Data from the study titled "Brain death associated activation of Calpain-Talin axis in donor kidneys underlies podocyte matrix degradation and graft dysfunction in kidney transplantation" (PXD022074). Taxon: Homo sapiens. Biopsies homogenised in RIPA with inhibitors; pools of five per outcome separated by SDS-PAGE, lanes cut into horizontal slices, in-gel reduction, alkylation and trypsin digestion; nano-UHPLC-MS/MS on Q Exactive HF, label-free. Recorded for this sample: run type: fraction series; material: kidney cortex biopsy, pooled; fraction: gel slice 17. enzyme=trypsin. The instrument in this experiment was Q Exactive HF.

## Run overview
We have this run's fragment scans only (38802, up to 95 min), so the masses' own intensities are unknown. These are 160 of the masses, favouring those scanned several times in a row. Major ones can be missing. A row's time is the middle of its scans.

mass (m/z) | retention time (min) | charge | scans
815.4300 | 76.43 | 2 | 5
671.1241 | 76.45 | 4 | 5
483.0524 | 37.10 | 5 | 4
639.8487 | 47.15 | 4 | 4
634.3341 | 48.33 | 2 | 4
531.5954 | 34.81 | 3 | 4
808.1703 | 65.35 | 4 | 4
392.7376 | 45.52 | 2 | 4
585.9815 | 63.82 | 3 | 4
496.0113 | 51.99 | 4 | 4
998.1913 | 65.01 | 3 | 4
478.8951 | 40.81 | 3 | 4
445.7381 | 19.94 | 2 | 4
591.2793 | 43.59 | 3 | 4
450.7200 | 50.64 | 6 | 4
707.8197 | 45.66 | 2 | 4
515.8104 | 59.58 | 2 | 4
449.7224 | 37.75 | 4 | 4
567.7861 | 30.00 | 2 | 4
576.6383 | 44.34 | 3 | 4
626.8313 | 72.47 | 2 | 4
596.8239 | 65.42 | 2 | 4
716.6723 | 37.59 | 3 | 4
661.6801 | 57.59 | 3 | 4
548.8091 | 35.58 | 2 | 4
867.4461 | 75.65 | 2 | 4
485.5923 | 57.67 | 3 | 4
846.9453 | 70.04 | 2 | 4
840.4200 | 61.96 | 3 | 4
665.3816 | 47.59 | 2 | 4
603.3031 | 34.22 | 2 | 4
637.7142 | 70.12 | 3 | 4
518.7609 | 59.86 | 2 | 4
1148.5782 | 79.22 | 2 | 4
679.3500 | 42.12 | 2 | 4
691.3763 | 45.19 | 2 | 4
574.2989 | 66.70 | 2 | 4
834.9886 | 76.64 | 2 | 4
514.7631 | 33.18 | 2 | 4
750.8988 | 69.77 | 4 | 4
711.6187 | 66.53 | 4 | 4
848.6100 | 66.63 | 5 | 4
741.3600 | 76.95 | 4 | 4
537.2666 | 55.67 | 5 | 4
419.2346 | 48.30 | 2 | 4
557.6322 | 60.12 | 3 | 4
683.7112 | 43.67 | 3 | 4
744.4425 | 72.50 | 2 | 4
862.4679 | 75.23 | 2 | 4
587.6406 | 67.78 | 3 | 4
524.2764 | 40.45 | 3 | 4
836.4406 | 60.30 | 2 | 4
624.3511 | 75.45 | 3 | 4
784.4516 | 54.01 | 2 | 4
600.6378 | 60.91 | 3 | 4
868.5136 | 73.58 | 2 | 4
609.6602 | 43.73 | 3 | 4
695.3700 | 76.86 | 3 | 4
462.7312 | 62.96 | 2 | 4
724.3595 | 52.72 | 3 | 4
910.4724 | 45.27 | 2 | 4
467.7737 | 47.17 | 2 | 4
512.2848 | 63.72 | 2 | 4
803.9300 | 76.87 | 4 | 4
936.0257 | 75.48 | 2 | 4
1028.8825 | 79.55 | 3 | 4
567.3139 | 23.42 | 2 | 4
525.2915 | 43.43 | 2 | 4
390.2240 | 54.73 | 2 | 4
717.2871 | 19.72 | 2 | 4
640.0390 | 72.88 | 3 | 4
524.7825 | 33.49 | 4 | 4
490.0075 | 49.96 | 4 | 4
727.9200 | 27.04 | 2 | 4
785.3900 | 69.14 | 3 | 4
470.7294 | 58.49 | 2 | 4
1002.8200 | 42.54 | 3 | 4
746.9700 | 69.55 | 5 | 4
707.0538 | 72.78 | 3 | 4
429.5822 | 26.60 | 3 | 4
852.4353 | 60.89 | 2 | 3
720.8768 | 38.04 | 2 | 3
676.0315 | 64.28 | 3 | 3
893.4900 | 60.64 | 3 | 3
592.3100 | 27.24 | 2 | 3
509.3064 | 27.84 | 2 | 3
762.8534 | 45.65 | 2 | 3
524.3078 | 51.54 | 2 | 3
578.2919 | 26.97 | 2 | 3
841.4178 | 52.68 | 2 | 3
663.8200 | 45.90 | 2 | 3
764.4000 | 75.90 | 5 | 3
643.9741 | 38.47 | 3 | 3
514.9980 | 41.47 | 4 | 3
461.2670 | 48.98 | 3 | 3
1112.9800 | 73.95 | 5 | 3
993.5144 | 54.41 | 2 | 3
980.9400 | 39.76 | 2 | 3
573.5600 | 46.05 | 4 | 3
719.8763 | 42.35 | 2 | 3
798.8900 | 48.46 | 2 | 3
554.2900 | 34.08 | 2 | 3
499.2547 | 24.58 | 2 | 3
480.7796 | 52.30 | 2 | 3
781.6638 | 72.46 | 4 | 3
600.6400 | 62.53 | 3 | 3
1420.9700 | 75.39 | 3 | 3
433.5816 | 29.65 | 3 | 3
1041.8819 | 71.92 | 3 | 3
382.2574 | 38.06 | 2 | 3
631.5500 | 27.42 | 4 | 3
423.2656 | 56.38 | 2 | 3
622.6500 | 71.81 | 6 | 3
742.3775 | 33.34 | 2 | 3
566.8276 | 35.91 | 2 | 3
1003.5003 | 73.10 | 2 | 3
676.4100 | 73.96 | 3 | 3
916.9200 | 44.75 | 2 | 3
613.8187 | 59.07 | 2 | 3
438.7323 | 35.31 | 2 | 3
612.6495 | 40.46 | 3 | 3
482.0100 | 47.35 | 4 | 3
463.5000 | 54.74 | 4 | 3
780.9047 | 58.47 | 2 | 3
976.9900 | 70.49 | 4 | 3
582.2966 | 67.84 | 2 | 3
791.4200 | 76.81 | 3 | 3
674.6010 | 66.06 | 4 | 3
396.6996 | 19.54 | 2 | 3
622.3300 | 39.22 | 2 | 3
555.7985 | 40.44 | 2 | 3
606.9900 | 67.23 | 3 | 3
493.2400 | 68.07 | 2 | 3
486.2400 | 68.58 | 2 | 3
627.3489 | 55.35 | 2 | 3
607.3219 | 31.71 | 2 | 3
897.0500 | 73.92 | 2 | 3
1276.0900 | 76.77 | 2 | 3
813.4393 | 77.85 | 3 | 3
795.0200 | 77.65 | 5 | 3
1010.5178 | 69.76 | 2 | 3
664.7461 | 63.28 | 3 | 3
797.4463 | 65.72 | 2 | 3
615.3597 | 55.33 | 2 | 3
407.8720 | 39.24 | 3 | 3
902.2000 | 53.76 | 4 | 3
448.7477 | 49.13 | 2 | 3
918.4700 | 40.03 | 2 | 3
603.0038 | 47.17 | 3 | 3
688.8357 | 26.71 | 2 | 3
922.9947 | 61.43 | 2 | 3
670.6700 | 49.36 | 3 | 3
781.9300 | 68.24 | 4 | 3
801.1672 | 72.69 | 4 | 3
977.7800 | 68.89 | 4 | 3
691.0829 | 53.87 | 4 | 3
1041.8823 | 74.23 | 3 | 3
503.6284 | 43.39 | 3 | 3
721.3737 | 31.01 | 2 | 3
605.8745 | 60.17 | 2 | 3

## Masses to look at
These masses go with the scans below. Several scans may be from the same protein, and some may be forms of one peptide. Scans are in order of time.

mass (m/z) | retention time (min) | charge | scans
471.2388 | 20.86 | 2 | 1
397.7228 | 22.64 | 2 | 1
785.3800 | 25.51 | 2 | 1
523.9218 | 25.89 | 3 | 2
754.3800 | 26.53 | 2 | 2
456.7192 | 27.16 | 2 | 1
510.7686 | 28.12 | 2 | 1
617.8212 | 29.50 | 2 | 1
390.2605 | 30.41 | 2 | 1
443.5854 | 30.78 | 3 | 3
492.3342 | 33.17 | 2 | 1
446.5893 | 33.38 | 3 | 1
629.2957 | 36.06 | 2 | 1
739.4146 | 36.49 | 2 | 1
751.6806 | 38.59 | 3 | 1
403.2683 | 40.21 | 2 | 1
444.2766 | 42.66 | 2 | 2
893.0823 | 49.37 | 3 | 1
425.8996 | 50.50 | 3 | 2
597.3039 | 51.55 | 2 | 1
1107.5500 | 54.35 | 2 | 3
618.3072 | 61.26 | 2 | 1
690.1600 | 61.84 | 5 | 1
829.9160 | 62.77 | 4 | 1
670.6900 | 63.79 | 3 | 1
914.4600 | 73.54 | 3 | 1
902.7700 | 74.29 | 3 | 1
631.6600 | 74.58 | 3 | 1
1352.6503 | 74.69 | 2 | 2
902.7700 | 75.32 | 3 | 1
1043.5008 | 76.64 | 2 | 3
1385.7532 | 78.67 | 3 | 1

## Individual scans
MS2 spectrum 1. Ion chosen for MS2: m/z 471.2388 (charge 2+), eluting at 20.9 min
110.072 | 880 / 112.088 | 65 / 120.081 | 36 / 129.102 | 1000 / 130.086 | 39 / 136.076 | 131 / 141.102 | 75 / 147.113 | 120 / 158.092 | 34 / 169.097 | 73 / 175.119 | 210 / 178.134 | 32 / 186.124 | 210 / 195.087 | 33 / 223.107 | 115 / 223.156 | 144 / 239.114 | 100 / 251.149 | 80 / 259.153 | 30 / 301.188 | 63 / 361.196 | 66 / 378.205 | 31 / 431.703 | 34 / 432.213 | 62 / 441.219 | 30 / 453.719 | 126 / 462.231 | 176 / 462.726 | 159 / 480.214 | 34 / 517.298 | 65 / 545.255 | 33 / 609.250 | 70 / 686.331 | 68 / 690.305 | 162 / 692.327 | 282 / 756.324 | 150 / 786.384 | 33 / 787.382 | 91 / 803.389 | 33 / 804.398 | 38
Annotation: y1 at 175.119, y2 at 361.196, y3 at 517.298, b2 at 239.114, y1-NH3 at 158.092, y5-NH3 at 686.331, y6-NH3 at 787.382, prec-H2O++ at 462.231, prec-NH3++ at 462.726, immonium H at 110.072, immonium R-NH3 at 112.088
Top candidate: HTADRWR, 99%
From: Heat shock protein beta-1 (HSPB1, P04792)

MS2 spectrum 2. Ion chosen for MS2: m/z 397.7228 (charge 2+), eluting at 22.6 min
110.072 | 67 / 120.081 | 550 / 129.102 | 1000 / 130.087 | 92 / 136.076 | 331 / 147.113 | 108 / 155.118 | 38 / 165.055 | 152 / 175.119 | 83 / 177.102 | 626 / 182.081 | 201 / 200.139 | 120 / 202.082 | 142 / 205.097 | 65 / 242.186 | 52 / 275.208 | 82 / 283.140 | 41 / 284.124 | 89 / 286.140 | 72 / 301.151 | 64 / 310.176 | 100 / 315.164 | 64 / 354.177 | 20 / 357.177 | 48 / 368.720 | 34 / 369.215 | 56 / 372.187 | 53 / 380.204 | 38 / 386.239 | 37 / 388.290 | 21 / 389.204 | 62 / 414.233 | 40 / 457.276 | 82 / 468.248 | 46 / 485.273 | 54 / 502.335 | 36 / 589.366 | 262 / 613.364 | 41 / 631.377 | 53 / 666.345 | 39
Annotation: y1 at 182.081, y2 at 310.176, y6 at 666.345, b3 at 301.151, b4 at 414.233, b5 at 485.273, b6 at 613.364, b3-H2O at 283.140, b3-NH3 at 284.124, b5-NH3 at 468.248, a4 at 386.239, a5 at 457.276, internal GDI at 286.140, internal GDIA at 357.177, immonium Y at 136.076
Top candidate: KGDIAKY, 99%
From: Espin (ESPN, B1AK53)

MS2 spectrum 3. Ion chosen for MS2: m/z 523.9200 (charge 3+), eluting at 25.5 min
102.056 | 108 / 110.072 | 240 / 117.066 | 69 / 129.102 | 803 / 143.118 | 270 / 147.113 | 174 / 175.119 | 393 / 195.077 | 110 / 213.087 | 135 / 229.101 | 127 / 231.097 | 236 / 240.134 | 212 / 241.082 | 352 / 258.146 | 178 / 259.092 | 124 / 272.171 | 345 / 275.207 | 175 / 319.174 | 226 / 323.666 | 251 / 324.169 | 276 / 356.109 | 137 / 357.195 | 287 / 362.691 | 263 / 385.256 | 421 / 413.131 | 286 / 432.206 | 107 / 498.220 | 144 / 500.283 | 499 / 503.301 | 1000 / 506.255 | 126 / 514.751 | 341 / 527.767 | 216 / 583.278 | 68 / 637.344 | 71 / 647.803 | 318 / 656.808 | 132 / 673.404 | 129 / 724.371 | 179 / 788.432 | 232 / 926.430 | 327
Annotation: y1 at 175.119, y2 at 272.171, y3 at 385.256, y4 at 500.283, y5 at 637.344, y5++ at 319.174, y6 at 724.371, y6++ at 362.691, y8 at 926.430, y9++ at 527.767, y11++ at 656.808, b3 at 258.146, y10-H2O++ at 583.278, y11-H2O++ at 647.803, b3-H2O at 240.134, b5-H2O at 498.220, a2 at 117.066, internal EE-CO at 231.097, internal EE-H2O at 241.082, internal EE at 259.092, immonium E at 102.056, immonium H at 110.072
Top candidate: SGLEEKSDSHDIPR, 99%
From: Heme A synthase COX15 (COX15, Q7KZN9)

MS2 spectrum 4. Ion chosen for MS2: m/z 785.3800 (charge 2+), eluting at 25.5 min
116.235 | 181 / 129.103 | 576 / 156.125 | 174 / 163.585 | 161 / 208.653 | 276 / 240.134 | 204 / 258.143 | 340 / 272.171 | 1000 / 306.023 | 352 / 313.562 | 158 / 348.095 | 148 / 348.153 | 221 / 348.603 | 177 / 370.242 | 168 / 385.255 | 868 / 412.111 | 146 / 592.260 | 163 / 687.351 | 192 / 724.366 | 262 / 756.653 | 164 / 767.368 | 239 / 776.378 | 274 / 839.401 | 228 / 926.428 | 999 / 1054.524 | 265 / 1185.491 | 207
Same neutral mass as scan 3, in a different charge state and at about the same time. The peaks in common include scan 3's b3, y2, y3, y6 and y8.
Annotation: y2 at 272.171, y3 at 385.255, y6 at 724.366, y7 at 839.401, y8 at 926.428, y9 at 1054.524, b3 at 258.143, b11 at 1185.491, b3-H2O at 240.134, prec-H2O++ at 776.378
Top candidate: SGLEEKSDSHDIPR, 99%
From: Heme A synthase COX15 (COX15, Q7KZN9)

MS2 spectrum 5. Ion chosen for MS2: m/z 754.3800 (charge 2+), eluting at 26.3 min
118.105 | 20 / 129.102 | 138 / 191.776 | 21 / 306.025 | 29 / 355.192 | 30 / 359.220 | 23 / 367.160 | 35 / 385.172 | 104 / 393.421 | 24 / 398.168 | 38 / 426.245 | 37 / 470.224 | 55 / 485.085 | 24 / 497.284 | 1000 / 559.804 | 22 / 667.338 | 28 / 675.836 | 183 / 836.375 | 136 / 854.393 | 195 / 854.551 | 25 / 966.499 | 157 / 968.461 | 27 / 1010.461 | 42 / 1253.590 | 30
Annotation: y5 at 497.284, y9 at 966.499, y12 at 1253.590, y13++ at 675.836, b10 at 1010.461, a2 at 129.102, internal DPGP at 367.160, internal PGTE at 385.172, internal PEKD at 470.224
Top candidate: GVPGTEPEKDPGPRA isolated at M+1, 80%
From: Biogenesis of lysosome-related organelles complex 1 subunit 3 (BLOC1S3, Q6QNY0), if the peptide is right

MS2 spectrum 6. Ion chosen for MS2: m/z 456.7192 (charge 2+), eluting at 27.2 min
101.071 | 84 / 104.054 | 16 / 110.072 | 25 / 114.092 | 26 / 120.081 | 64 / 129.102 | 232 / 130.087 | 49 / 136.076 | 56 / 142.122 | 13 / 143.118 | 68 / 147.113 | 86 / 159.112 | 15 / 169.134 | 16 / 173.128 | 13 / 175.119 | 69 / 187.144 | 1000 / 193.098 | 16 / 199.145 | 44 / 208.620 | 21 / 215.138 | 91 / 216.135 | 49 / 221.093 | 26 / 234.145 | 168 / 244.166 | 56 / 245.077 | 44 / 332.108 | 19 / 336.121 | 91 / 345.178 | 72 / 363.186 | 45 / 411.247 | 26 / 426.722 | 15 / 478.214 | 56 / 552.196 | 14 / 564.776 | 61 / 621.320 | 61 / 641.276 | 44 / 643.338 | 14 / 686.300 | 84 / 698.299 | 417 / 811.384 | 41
Annotation: y1 at 147.113, y2 at 234.145, y3 at 363.186, y4 at 478.214, y5 at 641.276, y6 at 698.299, y7 at 811.384, b2 at 215.138, y1-H2O at 129.102, y1-NH3 at 130.087, y2-H2O at 216.135, y3-H2O at 345.178, a2 at 187.144, a3 at 244.166, internal GY-CO at 193.098, internal GY at 221.093, internal DE at 245.077, internal DES at 332.108, internal GYD at 336.121, immonium Y at 136.076
Top candidate: TLGYDESK, 99%
From: Espin (ESPN, B1AK53)

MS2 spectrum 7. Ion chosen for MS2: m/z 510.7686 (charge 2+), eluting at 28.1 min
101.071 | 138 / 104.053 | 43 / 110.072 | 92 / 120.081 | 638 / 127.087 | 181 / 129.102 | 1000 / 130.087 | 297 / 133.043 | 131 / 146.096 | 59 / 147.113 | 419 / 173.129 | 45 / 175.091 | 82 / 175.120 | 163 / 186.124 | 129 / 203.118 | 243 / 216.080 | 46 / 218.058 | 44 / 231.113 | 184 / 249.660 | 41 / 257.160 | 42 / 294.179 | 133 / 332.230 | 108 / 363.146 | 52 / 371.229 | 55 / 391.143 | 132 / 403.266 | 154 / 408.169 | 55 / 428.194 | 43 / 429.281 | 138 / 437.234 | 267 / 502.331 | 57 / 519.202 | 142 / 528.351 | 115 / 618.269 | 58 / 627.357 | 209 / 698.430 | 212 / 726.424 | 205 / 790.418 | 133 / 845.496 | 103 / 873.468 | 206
Annotation: no ion series assigned
Top candidate: no peptide assigned

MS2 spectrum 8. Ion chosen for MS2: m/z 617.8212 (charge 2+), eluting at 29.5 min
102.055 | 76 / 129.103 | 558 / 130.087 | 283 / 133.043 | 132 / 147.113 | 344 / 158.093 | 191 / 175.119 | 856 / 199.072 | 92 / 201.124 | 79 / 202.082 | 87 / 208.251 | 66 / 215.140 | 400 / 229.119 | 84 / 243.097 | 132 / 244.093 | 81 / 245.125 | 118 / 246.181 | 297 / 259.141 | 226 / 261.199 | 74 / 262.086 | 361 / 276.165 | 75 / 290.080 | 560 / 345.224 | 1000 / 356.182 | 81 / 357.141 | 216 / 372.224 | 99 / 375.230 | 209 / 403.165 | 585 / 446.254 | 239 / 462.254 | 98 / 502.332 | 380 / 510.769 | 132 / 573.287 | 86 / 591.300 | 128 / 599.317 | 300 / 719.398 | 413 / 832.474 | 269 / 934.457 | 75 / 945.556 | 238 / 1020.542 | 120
Annotation: y1 at 147.113, y2 at 246.181, y3 at 375.230, y4 at 462.254, y5 at 591.300, y6 at 719.398, y7 at 832.474, y8 at 945.556, b2 at 290.080, b3 at 403.165, y1-H2O at 129.103, y1-NH3 at 130.087, y5-H2O at 573.287, a1 at 133.043, a2 at 262.086, internal EV-CO at 201.124, internal EV at 229.119, immonium E at 102.055
Top candidate: C(cam)ELIKESEVK, 99%
From: Serine/threonine-protein phosphatase 4 catalytic subunit (PPP4C, P60510)

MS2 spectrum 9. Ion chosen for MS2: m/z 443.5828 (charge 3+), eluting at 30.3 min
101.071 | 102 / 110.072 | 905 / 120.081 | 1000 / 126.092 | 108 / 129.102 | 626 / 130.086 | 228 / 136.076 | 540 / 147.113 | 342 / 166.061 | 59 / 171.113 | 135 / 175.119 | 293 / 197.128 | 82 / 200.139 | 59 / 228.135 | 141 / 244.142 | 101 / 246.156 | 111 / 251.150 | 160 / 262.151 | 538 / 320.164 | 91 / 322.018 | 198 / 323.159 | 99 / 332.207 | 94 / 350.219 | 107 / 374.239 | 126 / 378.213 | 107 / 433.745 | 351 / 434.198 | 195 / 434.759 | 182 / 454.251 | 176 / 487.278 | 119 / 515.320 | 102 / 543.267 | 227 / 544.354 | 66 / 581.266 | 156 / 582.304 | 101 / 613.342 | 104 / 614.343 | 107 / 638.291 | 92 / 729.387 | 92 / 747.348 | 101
Annotation: y1 at 147.113, y3 at 374.239, y5 at 544.354, y1-H2O at 129.102, y1-NH3 at 130.086, b5-NH3++ at 320.164, immonium H at 110.072, immonium Y at 136.076
Top candidate: KLHYNEGLNIK, 90%
From: Protein phosphatase inhibitor 2 (PPP1R2, P41236) (or a close relative)

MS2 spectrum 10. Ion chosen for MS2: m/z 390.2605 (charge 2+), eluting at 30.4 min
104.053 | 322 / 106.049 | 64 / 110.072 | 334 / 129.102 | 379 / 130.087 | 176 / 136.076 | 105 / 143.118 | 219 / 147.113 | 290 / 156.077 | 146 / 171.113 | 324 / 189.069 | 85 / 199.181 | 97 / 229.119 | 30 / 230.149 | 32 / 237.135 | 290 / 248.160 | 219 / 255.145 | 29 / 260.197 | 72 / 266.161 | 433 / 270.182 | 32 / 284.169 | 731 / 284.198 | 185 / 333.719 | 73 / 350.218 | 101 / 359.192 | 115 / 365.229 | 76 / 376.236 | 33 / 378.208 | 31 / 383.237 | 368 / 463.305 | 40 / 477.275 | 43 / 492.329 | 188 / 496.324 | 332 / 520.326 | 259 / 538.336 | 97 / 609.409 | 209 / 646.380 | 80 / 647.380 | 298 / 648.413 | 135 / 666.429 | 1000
Annotation: y1 at 147.113, y2 at 284.169, y3 at 383.237, y4 at 496.324, y5 at 609.409, y6 at 666.429, y6++ at 333.719, b2 at 171.113, b3 at 284.198, y1-H2O at 129.102, y1-NH3 at 130.087, y2-H2O at 266.161, y3-H2O at 365.229, a2 at 143.118, internal VH at 237.135, internal IVH at 350.218, internal LIVH at 463.305, immonium H at 110.072
Top candidate: IGLIVHK, 99%
From: 4-hydroxy-2-oxoglutarate aldolase, mitochondrial (HOGA1, Q86XE5)

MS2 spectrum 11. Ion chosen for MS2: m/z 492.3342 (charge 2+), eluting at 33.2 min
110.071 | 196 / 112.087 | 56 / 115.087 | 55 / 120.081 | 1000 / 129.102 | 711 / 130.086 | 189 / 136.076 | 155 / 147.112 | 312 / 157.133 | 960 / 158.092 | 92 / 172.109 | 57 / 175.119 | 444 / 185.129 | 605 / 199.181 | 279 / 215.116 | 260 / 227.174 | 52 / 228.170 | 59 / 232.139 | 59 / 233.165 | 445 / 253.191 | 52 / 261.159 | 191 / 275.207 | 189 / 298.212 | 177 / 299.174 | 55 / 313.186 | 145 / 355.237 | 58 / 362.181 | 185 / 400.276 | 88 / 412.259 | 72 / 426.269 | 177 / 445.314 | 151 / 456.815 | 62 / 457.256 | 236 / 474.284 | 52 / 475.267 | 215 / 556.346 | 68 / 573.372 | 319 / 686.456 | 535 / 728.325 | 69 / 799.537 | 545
Annotation: y1 at 147.112, y2 at 275.207, y4 at 445.314, y5 at 573.372, y6 at 686.456, y7 at 799.537, y7++ at 400.276, y8++ at 456.815, b2 at 185.129, b3 at 298.212, y1-H2O at 129.102, y1-NH3 at 130.086, y5-NH3 at 556.346, a2 at 157.133, internal LL-CO at 199.181, internal LL at 227.174, internal VK at 228.170, internal QAV at 299.174, internal IQA at 313.186, internal LIQ at 355.237, internal LIQA at 426.269
Top candidate: ALLIQAVKK, 99%
From: Tumor protein p63-regulated gene 1-like protein (TPRG1L, Q5T0D9)

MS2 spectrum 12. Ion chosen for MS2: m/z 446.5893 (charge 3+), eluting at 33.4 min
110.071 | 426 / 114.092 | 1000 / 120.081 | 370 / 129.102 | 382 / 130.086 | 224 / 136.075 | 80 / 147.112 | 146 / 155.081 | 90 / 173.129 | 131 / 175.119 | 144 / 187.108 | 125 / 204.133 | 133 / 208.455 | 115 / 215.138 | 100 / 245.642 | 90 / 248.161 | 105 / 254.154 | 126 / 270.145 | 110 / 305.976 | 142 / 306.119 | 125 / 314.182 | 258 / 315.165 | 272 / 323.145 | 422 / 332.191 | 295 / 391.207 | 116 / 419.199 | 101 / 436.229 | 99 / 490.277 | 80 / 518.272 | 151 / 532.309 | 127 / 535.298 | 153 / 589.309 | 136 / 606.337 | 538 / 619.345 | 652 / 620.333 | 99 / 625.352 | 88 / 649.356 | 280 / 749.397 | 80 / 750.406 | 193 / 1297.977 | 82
Annotation: y1 at 147.112, y2 at 204.133, y3 at 332.191, y5 at 532.309, y6 at 619.345, b3 at 323.145, b4 at 436.229, b5 at 535.298, b6 at 606.337, y1-H2O at 129.102, y1-NH3 at 130.086, y2-NH3 at 187.108, y3-H2O at 314.182, y3-NH3 at 315.165, b3-NH3 at 306.119, b4-NH3 at 419.199, b5-NH3 at 518.272, b6-NH3 at 589.309, immonium H at 110.071
Top candidate: QGHIVAISSIQGK, 99%
From: Dehydrogenase/reductase SDR family member 7B (DHRS7B, Q6IAN0)

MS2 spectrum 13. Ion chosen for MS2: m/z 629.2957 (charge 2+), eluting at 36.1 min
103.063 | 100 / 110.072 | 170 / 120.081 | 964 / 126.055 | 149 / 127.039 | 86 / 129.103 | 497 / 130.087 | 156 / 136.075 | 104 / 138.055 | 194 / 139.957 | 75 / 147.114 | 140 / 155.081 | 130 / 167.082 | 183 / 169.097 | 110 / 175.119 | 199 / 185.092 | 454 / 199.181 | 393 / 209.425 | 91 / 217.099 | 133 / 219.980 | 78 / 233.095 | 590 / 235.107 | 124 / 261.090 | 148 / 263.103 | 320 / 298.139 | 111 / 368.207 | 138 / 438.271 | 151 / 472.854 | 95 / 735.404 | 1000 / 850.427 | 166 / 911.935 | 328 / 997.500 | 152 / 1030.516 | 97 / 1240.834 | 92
Annotation: y1 at 147.114, y3 at 438.271, y6 at 735.404, y6++ at 368.207, y7 at 850.427, y8 at 997.500, b2 at 261.090, y1-H2O at 129.103, y1-NH3 at 130.087, a2 at 233.095, internal PA at 169.097, internal FD-CO at 235.107, internal FD at 263.103, internal PAE at 298.139, immonium F at 120.081, immonium Y at 136.075
Top candidate: EMFDPAEKYK, 99%
From: Caspase-6 (CASP6, P55212)

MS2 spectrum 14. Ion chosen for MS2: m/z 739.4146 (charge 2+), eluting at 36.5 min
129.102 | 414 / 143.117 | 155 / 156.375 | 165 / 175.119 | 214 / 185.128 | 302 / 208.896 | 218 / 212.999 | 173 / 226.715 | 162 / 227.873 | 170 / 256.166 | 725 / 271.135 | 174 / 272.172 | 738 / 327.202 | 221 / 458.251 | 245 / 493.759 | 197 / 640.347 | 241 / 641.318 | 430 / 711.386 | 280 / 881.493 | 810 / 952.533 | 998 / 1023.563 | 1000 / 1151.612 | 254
Annotation: y1 at 175.119, y6 at 640.347, y7 at 711.386, y9 at 881.493, y10 at 952.533, y11 at 1023.563, y12 at 1151.612, b2 at 185.128, b3 at 256.166, b4 at 327.202
Top candidate: LAAAQAAGLAAAHSVR, 99%
From: Biogenesis of lysosome-related organelles complex 1 subunit 3 (BLOC1S3, Q6QNY0)

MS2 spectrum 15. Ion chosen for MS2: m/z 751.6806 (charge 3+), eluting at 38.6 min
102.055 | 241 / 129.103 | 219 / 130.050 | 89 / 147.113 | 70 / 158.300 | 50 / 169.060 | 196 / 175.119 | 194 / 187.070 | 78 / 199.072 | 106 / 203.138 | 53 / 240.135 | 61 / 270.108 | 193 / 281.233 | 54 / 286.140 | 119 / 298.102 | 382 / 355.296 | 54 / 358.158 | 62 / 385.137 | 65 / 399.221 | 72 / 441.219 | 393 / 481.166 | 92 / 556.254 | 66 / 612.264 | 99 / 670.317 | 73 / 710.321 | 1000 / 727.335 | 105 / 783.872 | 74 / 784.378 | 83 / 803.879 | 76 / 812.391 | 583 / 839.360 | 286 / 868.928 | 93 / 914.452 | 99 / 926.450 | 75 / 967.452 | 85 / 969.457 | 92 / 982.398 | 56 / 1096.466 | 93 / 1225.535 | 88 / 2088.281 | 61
Annotation: y1 at 175.119, y3 at 441.219, y4 at 556.254, y6 at 710.321, y7 at 839.360, y8 at 967.452, y10 at 1225.535, y12++ at 727.335, y13++ at 783.872, y14++ at 812.391, y15++ at 868.928, y17++ at 969.457, b2 at 187.070, y14-NH3++ at 803.879, b2-H2O at 169.060, b3-H2O at 298.102, b4-H2O at 385.137, b6-H2O at 612.264, a1 at 102.055, internal PGD at 270.108, internal GLD at 286.140, internal DLE at 358.158, internal LGLD at 399.221, y13++ isotope at 784.378
Top candidate: EGESNLGLDLEEKEPGDHER, 99%
From: Small integral membrane protein 24 (SMIM24, O75264)

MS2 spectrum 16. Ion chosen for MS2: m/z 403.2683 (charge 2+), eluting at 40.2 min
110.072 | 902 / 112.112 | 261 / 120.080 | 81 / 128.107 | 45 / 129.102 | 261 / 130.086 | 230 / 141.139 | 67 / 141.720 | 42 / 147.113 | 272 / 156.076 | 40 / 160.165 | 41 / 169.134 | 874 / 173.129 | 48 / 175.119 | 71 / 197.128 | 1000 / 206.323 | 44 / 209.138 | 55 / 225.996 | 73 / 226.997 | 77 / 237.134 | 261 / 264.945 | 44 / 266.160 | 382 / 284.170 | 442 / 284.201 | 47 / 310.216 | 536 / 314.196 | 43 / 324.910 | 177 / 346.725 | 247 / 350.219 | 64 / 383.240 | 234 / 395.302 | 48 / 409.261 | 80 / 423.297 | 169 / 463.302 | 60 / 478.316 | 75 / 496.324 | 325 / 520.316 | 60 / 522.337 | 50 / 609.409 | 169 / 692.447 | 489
Annotation: no ion series assigned
Top candidate: none found

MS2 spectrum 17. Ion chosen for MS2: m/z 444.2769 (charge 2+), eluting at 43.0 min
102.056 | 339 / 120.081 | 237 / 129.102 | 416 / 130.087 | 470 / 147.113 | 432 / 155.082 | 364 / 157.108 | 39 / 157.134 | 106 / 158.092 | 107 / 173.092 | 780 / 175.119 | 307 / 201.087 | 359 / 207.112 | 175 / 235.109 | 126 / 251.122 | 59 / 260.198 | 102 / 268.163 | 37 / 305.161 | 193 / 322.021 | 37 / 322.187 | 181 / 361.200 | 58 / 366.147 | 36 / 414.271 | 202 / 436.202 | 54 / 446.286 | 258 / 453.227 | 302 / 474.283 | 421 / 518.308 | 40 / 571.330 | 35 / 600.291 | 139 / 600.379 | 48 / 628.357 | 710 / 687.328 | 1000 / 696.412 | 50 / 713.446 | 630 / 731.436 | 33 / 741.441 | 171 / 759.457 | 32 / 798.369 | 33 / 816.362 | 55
Annotation: y1 at 147.113, y2 at 260.198, y4 at 414.271, b3 at 361.200, b4 at 474.283, b5 at 571.330, b6 at 628.357, b7 at 741.441, y1-H2O at 129.102, y1-NH3 at 130.087, a4 at 446.286, a7 at 713.446, immonium F at 120.081
Top candidate: RFGIPGLK, 99%
From: 4-hydroxy-2-oxoglutarate aldolase, mitochondrial (HOGA1, Q86XE5)

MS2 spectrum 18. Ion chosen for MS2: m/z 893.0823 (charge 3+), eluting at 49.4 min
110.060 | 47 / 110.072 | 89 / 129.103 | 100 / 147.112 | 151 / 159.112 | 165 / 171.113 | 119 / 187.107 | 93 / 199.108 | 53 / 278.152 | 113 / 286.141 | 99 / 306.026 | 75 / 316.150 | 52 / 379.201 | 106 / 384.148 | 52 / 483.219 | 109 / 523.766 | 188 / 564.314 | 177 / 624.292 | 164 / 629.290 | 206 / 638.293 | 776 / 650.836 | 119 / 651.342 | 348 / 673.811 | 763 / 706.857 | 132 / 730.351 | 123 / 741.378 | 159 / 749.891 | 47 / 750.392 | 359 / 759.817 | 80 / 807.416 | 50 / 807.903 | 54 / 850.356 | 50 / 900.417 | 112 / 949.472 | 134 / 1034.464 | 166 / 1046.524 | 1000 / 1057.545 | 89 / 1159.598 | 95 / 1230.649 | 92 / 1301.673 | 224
Annotation: no ion series assigned
Top candidate: unassigned

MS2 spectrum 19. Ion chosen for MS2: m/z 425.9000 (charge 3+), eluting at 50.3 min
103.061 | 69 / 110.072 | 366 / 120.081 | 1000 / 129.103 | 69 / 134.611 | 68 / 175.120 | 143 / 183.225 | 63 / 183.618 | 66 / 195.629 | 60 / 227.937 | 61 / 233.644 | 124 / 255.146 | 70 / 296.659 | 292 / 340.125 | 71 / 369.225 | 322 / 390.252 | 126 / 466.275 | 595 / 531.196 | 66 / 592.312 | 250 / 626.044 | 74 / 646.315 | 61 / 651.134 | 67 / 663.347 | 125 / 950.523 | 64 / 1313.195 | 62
Annotation: y1 at 175.120, y3 at 369.225, y4 at 466.275, y4++ at 233.644, b3 at 390.252, b3++ at 195.629, b5 at 592.312, b5++ at 296.659, b6 at 663.347, y2-NH3 at 255.146, internal HSD at 340.125, immonium H at 110.072, immonium F at 120.081
Top candidate: (+26)-LLHSDAFPPPR, 85%
From: Ketohexokinase (KHK, P50053)

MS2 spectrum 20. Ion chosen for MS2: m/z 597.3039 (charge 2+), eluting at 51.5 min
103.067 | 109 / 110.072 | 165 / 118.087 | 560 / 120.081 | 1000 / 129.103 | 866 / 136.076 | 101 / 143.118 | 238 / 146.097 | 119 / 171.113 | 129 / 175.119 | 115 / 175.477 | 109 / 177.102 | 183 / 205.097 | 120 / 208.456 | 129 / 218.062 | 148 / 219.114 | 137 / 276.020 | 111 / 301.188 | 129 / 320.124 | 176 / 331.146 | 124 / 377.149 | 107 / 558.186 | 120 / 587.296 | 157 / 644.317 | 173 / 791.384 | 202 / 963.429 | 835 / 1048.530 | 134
Annotation: y1 at 118.087, b5 at 587.296, b6 at 644.317, b7 at 791.384, b9 at 963.429, internal GL-CO at 143.118, internal GL at 171.113, internal GF-CO at 177.102, internal GF at 205.097, internal GFD at 320.124, immonium F at 120.081
Top candidate: KC(cam)GLQGFDGIV, 99%
From: Ketohexokinase (KHK, P50053)

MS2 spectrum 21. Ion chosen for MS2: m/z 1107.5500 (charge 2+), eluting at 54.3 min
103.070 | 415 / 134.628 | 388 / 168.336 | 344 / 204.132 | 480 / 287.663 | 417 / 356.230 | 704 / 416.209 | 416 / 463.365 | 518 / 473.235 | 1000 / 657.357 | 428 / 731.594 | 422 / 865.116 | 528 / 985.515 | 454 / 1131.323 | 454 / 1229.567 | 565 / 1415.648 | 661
Annotation: y2 at 204.132, y4 at 416.209, y5 at 473.235, y7 at 657.357, y13 at 1229.567, y14 at 1415.648, b4 at 356.230, b9 at 985.515
Top candidate: KGAVLVC(cam)AWAEEGADALGPDGK, 90%
From: Ketohexokinase (KHK, P50053)

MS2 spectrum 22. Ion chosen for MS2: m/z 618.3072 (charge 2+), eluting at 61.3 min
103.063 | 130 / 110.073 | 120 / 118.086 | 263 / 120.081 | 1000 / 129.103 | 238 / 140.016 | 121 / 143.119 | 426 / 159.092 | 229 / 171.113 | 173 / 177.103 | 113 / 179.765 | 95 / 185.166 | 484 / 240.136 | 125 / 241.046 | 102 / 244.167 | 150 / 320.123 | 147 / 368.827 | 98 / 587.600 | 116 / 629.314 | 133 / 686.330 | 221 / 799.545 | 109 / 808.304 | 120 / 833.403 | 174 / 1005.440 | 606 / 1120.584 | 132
Compared with scan 20, this peptide measures about 42.01 Da heavier. Recurring here: scan 20's y1. Moved by the same mass: scan 20's b5 to 629.314, b6 to 686.330, b7 to 833.403, b9 to 1005.440.
Annotation: y1 at 118.086, b1 at 171.113, b5 at 629.314, b6 at 686.330, b7 at 833.403, b9 at 1005.440, a1 at 143.119, internal GFD at 320.123, immonium F at 120.081
Top candidate: (ac)-KC(cam)GLQGFDGIV, 85%
From: Ketohexokinase (KHK, P50053)

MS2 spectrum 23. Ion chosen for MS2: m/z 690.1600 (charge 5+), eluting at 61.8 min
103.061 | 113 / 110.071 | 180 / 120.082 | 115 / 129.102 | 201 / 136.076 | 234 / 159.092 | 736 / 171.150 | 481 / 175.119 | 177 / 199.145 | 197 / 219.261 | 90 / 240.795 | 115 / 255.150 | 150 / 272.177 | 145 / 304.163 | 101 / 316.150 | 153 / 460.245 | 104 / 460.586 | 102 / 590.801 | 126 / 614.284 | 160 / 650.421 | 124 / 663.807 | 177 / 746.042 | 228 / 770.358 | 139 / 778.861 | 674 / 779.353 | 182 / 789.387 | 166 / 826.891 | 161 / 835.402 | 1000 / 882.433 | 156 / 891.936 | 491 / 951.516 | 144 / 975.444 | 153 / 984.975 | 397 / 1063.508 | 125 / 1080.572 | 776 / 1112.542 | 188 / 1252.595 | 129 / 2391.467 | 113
Annotation: y1 at 175.119, y2 at 304.163, y6 at 789.387, y9++ at 614.284, y10++ at 663.807, y12++ at 778.861, y13++ at 835.402, y14++ at 891.936, y15++ at 984.975, b2 at 199.145, b10 at 1080.572, y13-NH3++ at 826.891, a2 at 171.150, immonium H at 110.071, immonium W at 159.092
Top candidate: VVVRPVEDGEIQGVWLLTEVDHWNNEKER isolated at M+1, 90%
From: Tumor protein p63-regulated gene 1-like protein (TPRG1L, Q5T0D9)

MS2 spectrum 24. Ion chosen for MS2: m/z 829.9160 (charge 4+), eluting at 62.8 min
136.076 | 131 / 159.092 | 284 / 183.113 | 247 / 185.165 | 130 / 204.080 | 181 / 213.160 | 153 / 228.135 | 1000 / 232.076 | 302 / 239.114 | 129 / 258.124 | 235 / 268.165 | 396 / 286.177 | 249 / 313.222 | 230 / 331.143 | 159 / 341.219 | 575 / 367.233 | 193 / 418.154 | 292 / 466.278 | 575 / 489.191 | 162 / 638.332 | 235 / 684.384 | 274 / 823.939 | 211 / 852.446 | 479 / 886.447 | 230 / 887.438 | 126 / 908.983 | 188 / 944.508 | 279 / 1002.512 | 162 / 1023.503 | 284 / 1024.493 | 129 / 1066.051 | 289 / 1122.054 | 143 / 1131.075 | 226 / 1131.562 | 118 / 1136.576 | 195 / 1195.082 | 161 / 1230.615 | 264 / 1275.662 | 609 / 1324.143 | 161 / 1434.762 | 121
Annotation: y4 at 466.278, y6 at 684.384, y8 at 886.447, y9 at 1023.503, y10 at 1136.576, y15++ at 823.939, y16++ at 852.446, y17++ at 908.983, y18++ at 944.508, y21++ at 1066.051, y23++ at 1195.082, y24++ at 1230.615, b3 at 228.135, b4 at 341.219, y22-NH3++ at 1122.054, a4 at 313.222, internal VL-CO at 185.165, internal C(cam)A-CO at 204.080, internal VL at 213.160, internal C(cam)A at 232.076, internal AW at 258.124, internal LGP at 268.165, internal VC(cam)A at 331.143, internal C(cam)AW at 418.154, internal C(cam)AWA at 489.191, immonium W at 159.092
Top candidate: GAVLVC(cam)AWAEEGADALGPDGKLLHSDAFPPPR, 90%
From: Ketohexokinase (KHK, P50053)

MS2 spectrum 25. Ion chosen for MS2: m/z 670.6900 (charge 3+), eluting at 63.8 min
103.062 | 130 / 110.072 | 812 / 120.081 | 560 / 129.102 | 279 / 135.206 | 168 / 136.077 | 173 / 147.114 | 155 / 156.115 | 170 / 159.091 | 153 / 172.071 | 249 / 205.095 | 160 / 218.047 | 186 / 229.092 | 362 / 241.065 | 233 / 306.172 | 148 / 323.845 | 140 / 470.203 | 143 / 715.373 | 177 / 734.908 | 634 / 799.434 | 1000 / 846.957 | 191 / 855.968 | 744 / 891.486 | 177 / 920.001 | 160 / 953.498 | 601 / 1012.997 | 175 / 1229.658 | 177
Annotation: y1 at 147.114, y7 at 715.373, y13++ at 734.908, y14++ at 799.434, y15++ at 855.968, y16++ at 891.486, y17++ at 920.001, b2 at 172.071, b3 at 229.092, y1-H2O at 129.102, y15-H2O++ at 846.957, immonium H at 110.072
Top candidate: NGGALEELIRELTASHATK, 90%
From: Dehydrogenase/reductase SDR family member 7B (DHRS7B, Q6IAN0)

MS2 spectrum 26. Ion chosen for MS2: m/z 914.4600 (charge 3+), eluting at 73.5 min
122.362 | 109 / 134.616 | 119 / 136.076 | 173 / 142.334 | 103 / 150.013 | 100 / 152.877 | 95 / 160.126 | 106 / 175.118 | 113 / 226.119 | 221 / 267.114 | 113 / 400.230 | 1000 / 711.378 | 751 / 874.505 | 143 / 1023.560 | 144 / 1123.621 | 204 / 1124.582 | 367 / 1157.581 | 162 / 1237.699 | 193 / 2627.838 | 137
Annotation: no ion series assigned
Top candidate: no reliable match

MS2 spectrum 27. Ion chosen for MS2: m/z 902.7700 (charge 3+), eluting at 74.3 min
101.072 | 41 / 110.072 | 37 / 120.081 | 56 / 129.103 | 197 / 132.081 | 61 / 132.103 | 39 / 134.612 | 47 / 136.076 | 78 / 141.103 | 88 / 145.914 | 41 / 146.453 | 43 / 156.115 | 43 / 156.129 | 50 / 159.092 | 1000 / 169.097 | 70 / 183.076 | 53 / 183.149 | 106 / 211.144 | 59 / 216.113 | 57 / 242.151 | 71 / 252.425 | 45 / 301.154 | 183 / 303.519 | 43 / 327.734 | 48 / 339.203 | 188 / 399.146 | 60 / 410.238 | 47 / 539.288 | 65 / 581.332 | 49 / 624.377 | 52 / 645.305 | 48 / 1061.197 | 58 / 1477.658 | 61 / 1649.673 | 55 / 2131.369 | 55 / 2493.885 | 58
Annotation: y1 at 132.103, b2 at 169.097, b4 at 410.238, b5 at 539.288, a2 at 141.103, internal PL-CO at 183.149, internal PL at 211.144, internal LQ at 242.151, internal PLQ at 339.203, internal PLQEL at 581.332, immonium Q at 101.072, immonium F at 120.081, immonium W at 159.092
Top candidate: APLQELSPAEEEALRMDFTSNGWL isolated at M+2, 35%; else APLQELSPAEEEALRMDFTSN(deam)GWL isolated at M+1, 25%
A deamidated peptide is hard to tell from a heavier isotope of the unmodified one.
From: 4-hydroxy-2-oxoglutarate aldolase, mitochondrial (HOGA1, Q86XE5), if the peptide is right

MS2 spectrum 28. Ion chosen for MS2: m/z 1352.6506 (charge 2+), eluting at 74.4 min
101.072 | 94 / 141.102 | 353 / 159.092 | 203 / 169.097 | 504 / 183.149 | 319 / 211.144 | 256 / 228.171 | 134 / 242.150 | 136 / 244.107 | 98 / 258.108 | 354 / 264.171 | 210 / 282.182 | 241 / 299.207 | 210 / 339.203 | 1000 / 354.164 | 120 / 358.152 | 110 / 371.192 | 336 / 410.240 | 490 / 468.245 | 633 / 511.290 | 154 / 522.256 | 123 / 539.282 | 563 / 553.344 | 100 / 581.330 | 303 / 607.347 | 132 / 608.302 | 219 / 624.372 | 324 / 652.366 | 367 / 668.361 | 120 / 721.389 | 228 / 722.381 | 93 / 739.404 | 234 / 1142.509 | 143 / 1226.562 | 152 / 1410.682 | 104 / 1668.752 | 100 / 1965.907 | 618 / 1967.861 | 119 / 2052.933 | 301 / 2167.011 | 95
Annotation: y10 at 1226.562, y12 at 1410.682, y17 at 1965.907, y18 at 2052.933, b2 at 169.097, b3 at 282.182, b4 at 410.240, b5 at 539.282, b6 at 652.366, b7 at 739.404, b3-H2O at 264.171, b5-NH3 at 522.256, b7-H2O at 721.389, a2 at 141.102, a5 at 511.290, a6 at 624.372, internal PL-CO at 183.149, internal PL at 211.144, internal LQ at 242.150, internal GW at 244.107, internal QE at 258.108, internal PLQ at 339.203, internal NGW at 358.152, internal LQE at 371.192, internal PLQE at 468.245, internal PLQEL at 581.330, internal PLQELS at 668.361, immonium Q at 101.072, immonium W at 159.092
Top candidate: APLQELSPAEEEALRMDFTSNGWL, 90%
From: 4-hydroxy-2-oxoglutarate aldolase, mitochondrial (HOGA1, Q86XE5)

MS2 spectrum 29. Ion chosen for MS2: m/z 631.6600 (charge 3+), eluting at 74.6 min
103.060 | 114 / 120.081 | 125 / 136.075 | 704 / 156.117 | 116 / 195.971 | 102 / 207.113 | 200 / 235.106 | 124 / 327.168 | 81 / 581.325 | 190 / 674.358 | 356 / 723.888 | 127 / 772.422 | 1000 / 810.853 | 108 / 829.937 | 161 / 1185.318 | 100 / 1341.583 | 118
Annotation: y9++ at 581.325, y11++ at 674.358, y12++ at 723.888, y13++ at 772.422, y14++ at 829.937, b2 at 235.106, a2 at 207.113, immonium F at 120.081, immonium Y at 136.075
Top candidate: YADPVADLLDRWGVFR, 90%
From: CTD small phosphatase-like protein (CTDSPL, O15194)

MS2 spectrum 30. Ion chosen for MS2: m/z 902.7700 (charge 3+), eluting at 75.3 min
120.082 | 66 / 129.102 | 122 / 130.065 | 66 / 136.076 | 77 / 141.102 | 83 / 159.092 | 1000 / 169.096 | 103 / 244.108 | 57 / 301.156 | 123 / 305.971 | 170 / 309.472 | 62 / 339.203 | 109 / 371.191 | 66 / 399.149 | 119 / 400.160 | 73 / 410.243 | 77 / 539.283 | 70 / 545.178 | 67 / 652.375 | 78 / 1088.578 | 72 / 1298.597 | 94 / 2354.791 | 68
Annotation: b2 at 169.096, b4 at 410.243, b5 at 539.283, b6 at 652.375, a2 at 141.102, internal GW at 244.108, internal PLQ at 339.203, internal LQE at 371.191, immonium F at 120.082, immonium W at 159.092
Top candidate: APLQELSPAEEEALRMDFTSNGWL isolated at M+2, 35%; else APLQELSPAEEEALRMDFTSN(deam)GWL isolated at M+1, 25%
A deamidated peptide is hard to tell from a heavier isotope of the unmodified one.
From: 4-hydroxy-2-oxoglutarate aldolase, mitochondrial (HOGA1, Q86XE5), if the peptide is right

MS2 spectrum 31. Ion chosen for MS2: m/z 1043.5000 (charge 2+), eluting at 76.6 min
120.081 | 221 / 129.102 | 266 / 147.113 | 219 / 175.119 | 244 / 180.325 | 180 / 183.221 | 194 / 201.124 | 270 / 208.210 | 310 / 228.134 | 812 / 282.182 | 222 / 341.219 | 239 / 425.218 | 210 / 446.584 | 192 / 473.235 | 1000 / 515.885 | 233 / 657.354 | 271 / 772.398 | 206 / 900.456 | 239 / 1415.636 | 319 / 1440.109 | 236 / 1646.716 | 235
Relative to scan 21, the neutral mass is about 128.10 Da lighter. Shared peaks include that scan's y5, y7 and y14. Shifted by that mass: scan 21's b4 to 228.134 (b3 here).
Annotation: y1 at 147.113, y5 at 473.235, y7 at 657.354, y8 at 772.398, y10 at 900.456, y14 at 1415.636, y16 at 1646.716, b3 at 228.134, b4 at 341.219, y1-H2O at 129.102
Top candidate: GAVLVC(cam)AWAEEGADALGPDGK, 90%
From: Ketohexokinase (KHK, P50053)

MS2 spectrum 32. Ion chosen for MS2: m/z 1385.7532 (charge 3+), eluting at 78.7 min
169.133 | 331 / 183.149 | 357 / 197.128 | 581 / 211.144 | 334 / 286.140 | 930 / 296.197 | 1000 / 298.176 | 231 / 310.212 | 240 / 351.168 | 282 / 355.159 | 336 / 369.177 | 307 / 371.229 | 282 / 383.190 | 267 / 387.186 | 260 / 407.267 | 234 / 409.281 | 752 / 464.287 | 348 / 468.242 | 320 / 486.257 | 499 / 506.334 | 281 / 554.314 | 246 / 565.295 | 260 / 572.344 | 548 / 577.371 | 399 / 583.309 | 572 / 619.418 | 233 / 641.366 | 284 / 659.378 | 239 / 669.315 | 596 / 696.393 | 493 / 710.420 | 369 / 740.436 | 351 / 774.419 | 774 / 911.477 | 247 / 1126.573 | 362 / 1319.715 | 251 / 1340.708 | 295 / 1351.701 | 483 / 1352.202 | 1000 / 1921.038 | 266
Annotation: y3 at 351.168, y7 at 774.419, y8 at 911.477, y10 at 1126.573, y12 at 1340.708, y18 at 1921.038, b3 at 286.140, b5 at 486.257, b6 at 583.309, b7 at 696.393, y7-CH4SO at 710.420, b5-H2O at 468.242, b6-H2O at 565.295, internal PVV at 296.197, internal LSP at 298.176, internal IPV at 310.212, internal AVVT at 371.229, internal PVDA at 383.190, internal ADLS at 387.186, internal PIPV at 407.267, internal IPVV at 409.281, internal PIPVV at 506.334, internal PVVLY at 572.344, internal PIPVVL at 619.418, internal PVVLYS at 659.378
Top candidate: VADLSPIPVVLYSVPANTGLDLPVDAVVTLSQHPNIVGM(ox)K, 90%
From: 4-hydroxy-2-oxoglutarate aldolase, mitochondrial (HOGA1, Q86XE5)

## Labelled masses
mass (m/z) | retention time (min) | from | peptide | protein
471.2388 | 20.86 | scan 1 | HTADRWR | HSPB1
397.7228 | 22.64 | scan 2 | KGDIAKY | ESPN
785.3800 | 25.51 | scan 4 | SGLEEKSDSHDIPR | COX15
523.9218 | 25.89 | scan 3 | SGLEEKSDSHDIPR | COX15
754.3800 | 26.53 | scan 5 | GVPGTEPEKDPGPRA isolated at M+1 (uncertain) | BLOC1S3, if the peptide is right
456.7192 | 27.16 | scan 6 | TLGYDESK | ESPN
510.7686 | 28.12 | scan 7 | unknown | -
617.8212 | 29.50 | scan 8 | C(cam)ELIKESEVK | PPP4C
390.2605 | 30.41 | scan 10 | IGLIVHK | HOGA1
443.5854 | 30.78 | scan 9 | KLHYNEGLNIK | PPP1R2 (or a close relative)
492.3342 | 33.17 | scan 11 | ALLIQAVKK | TPRG1L
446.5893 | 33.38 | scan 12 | QGHIVAISSIQGK | DHRS7B
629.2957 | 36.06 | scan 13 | EMFDPAEKYK | CASP6
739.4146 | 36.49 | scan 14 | LAAAQAAGLAAAHSVR | BLOC1S3
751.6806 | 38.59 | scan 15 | EGESNLGLDLEEKEPGDHER | SMIM24
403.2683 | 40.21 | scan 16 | unknown | -
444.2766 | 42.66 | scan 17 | RFGIPGLK | HOGA1
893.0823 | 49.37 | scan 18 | unknown | -
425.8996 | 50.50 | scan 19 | (+26)-LLHSDAFPPPR | KHK
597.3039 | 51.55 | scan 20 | KC(cam)GLQGFDGIV | KHK
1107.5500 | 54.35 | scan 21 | KGAVLVC(cam)AWAEEGADALGPDGK | KHK
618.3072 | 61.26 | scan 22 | (ac)-KC(cam)GLQGFDGIV | KHK
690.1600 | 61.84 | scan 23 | VVVRPVEDGEIQGVWLLTEVDHWNNEKER isolated at M+1 | TPRG1L
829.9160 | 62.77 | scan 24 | GAVLVC(cam)AWAEEGADALGPDGKLLHSDAFPPPR | KHK
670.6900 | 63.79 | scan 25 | NGGALEELIRELTASHATK | DHRS7B
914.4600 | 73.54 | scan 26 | unknown | -
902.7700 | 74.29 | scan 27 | APLQELSPAEEEALRMDFTSNGWL isolated at M+2 (only a guess) | HOGA1, if the peptide is right
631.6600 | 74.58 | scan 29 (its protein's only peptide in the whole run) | YADPVADLLDRWGVFR | CTDSPL (rests on one peptide)
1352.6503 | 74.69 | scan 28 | APLQELSPAEEEALRMDFTSNGWL | HOGA1
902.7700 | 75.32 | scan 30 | APLQELSPAEEEALRMDFTSNGWL isolated at M+2 (only a guess) | HOGA1, if the peptide is right
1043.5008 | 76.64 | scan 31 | GAVLVC(cam)AWAEEGADALGPDGK | KHK
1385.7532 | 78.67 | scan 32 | VADLSPIPVVLYSVPANTGLDLPVDAVVTLSQHPNIVGM(ox)K | HOGA1

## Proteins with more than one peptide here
- Scans 2 and 6: 2 peptides of Espin (ESPN, B1AK53). These scans cover residues 829-836 and 848-854 of its 854 residues.
- Scans 10, 17, 28 and 32: 4 peptides of 4-hydroxy-2-oxoglutarate aldolase, mitochondrial (HOGA1, Q86XE5). These scans cover residues 157-196, 205-211, 282-289 and 304-327 of its 327 residues. Scans 27 and 30 may belong here too.
- Scans 11 and 23: 2 peptides of Tumor protein p63-regulated gene 1-like protein (TPRG1L, Q5T0D9). These scans cover residues 80-108 and 214-222 of its 272 residues.
- Scans 12 and 25: 2 peptides of Dehydrogenase/reductase SDR family member 7B (DHRS7B, Q6IAN0). These scans cover residues 85-103 and 186-198 of its 325 residues.
- Scans 19, 20, 21, 22, 24 and 31: 5 peptides of Ketohexokinase (KHK, P50053). These scans cover residues 217-249 and 288-298 of its 298 residues.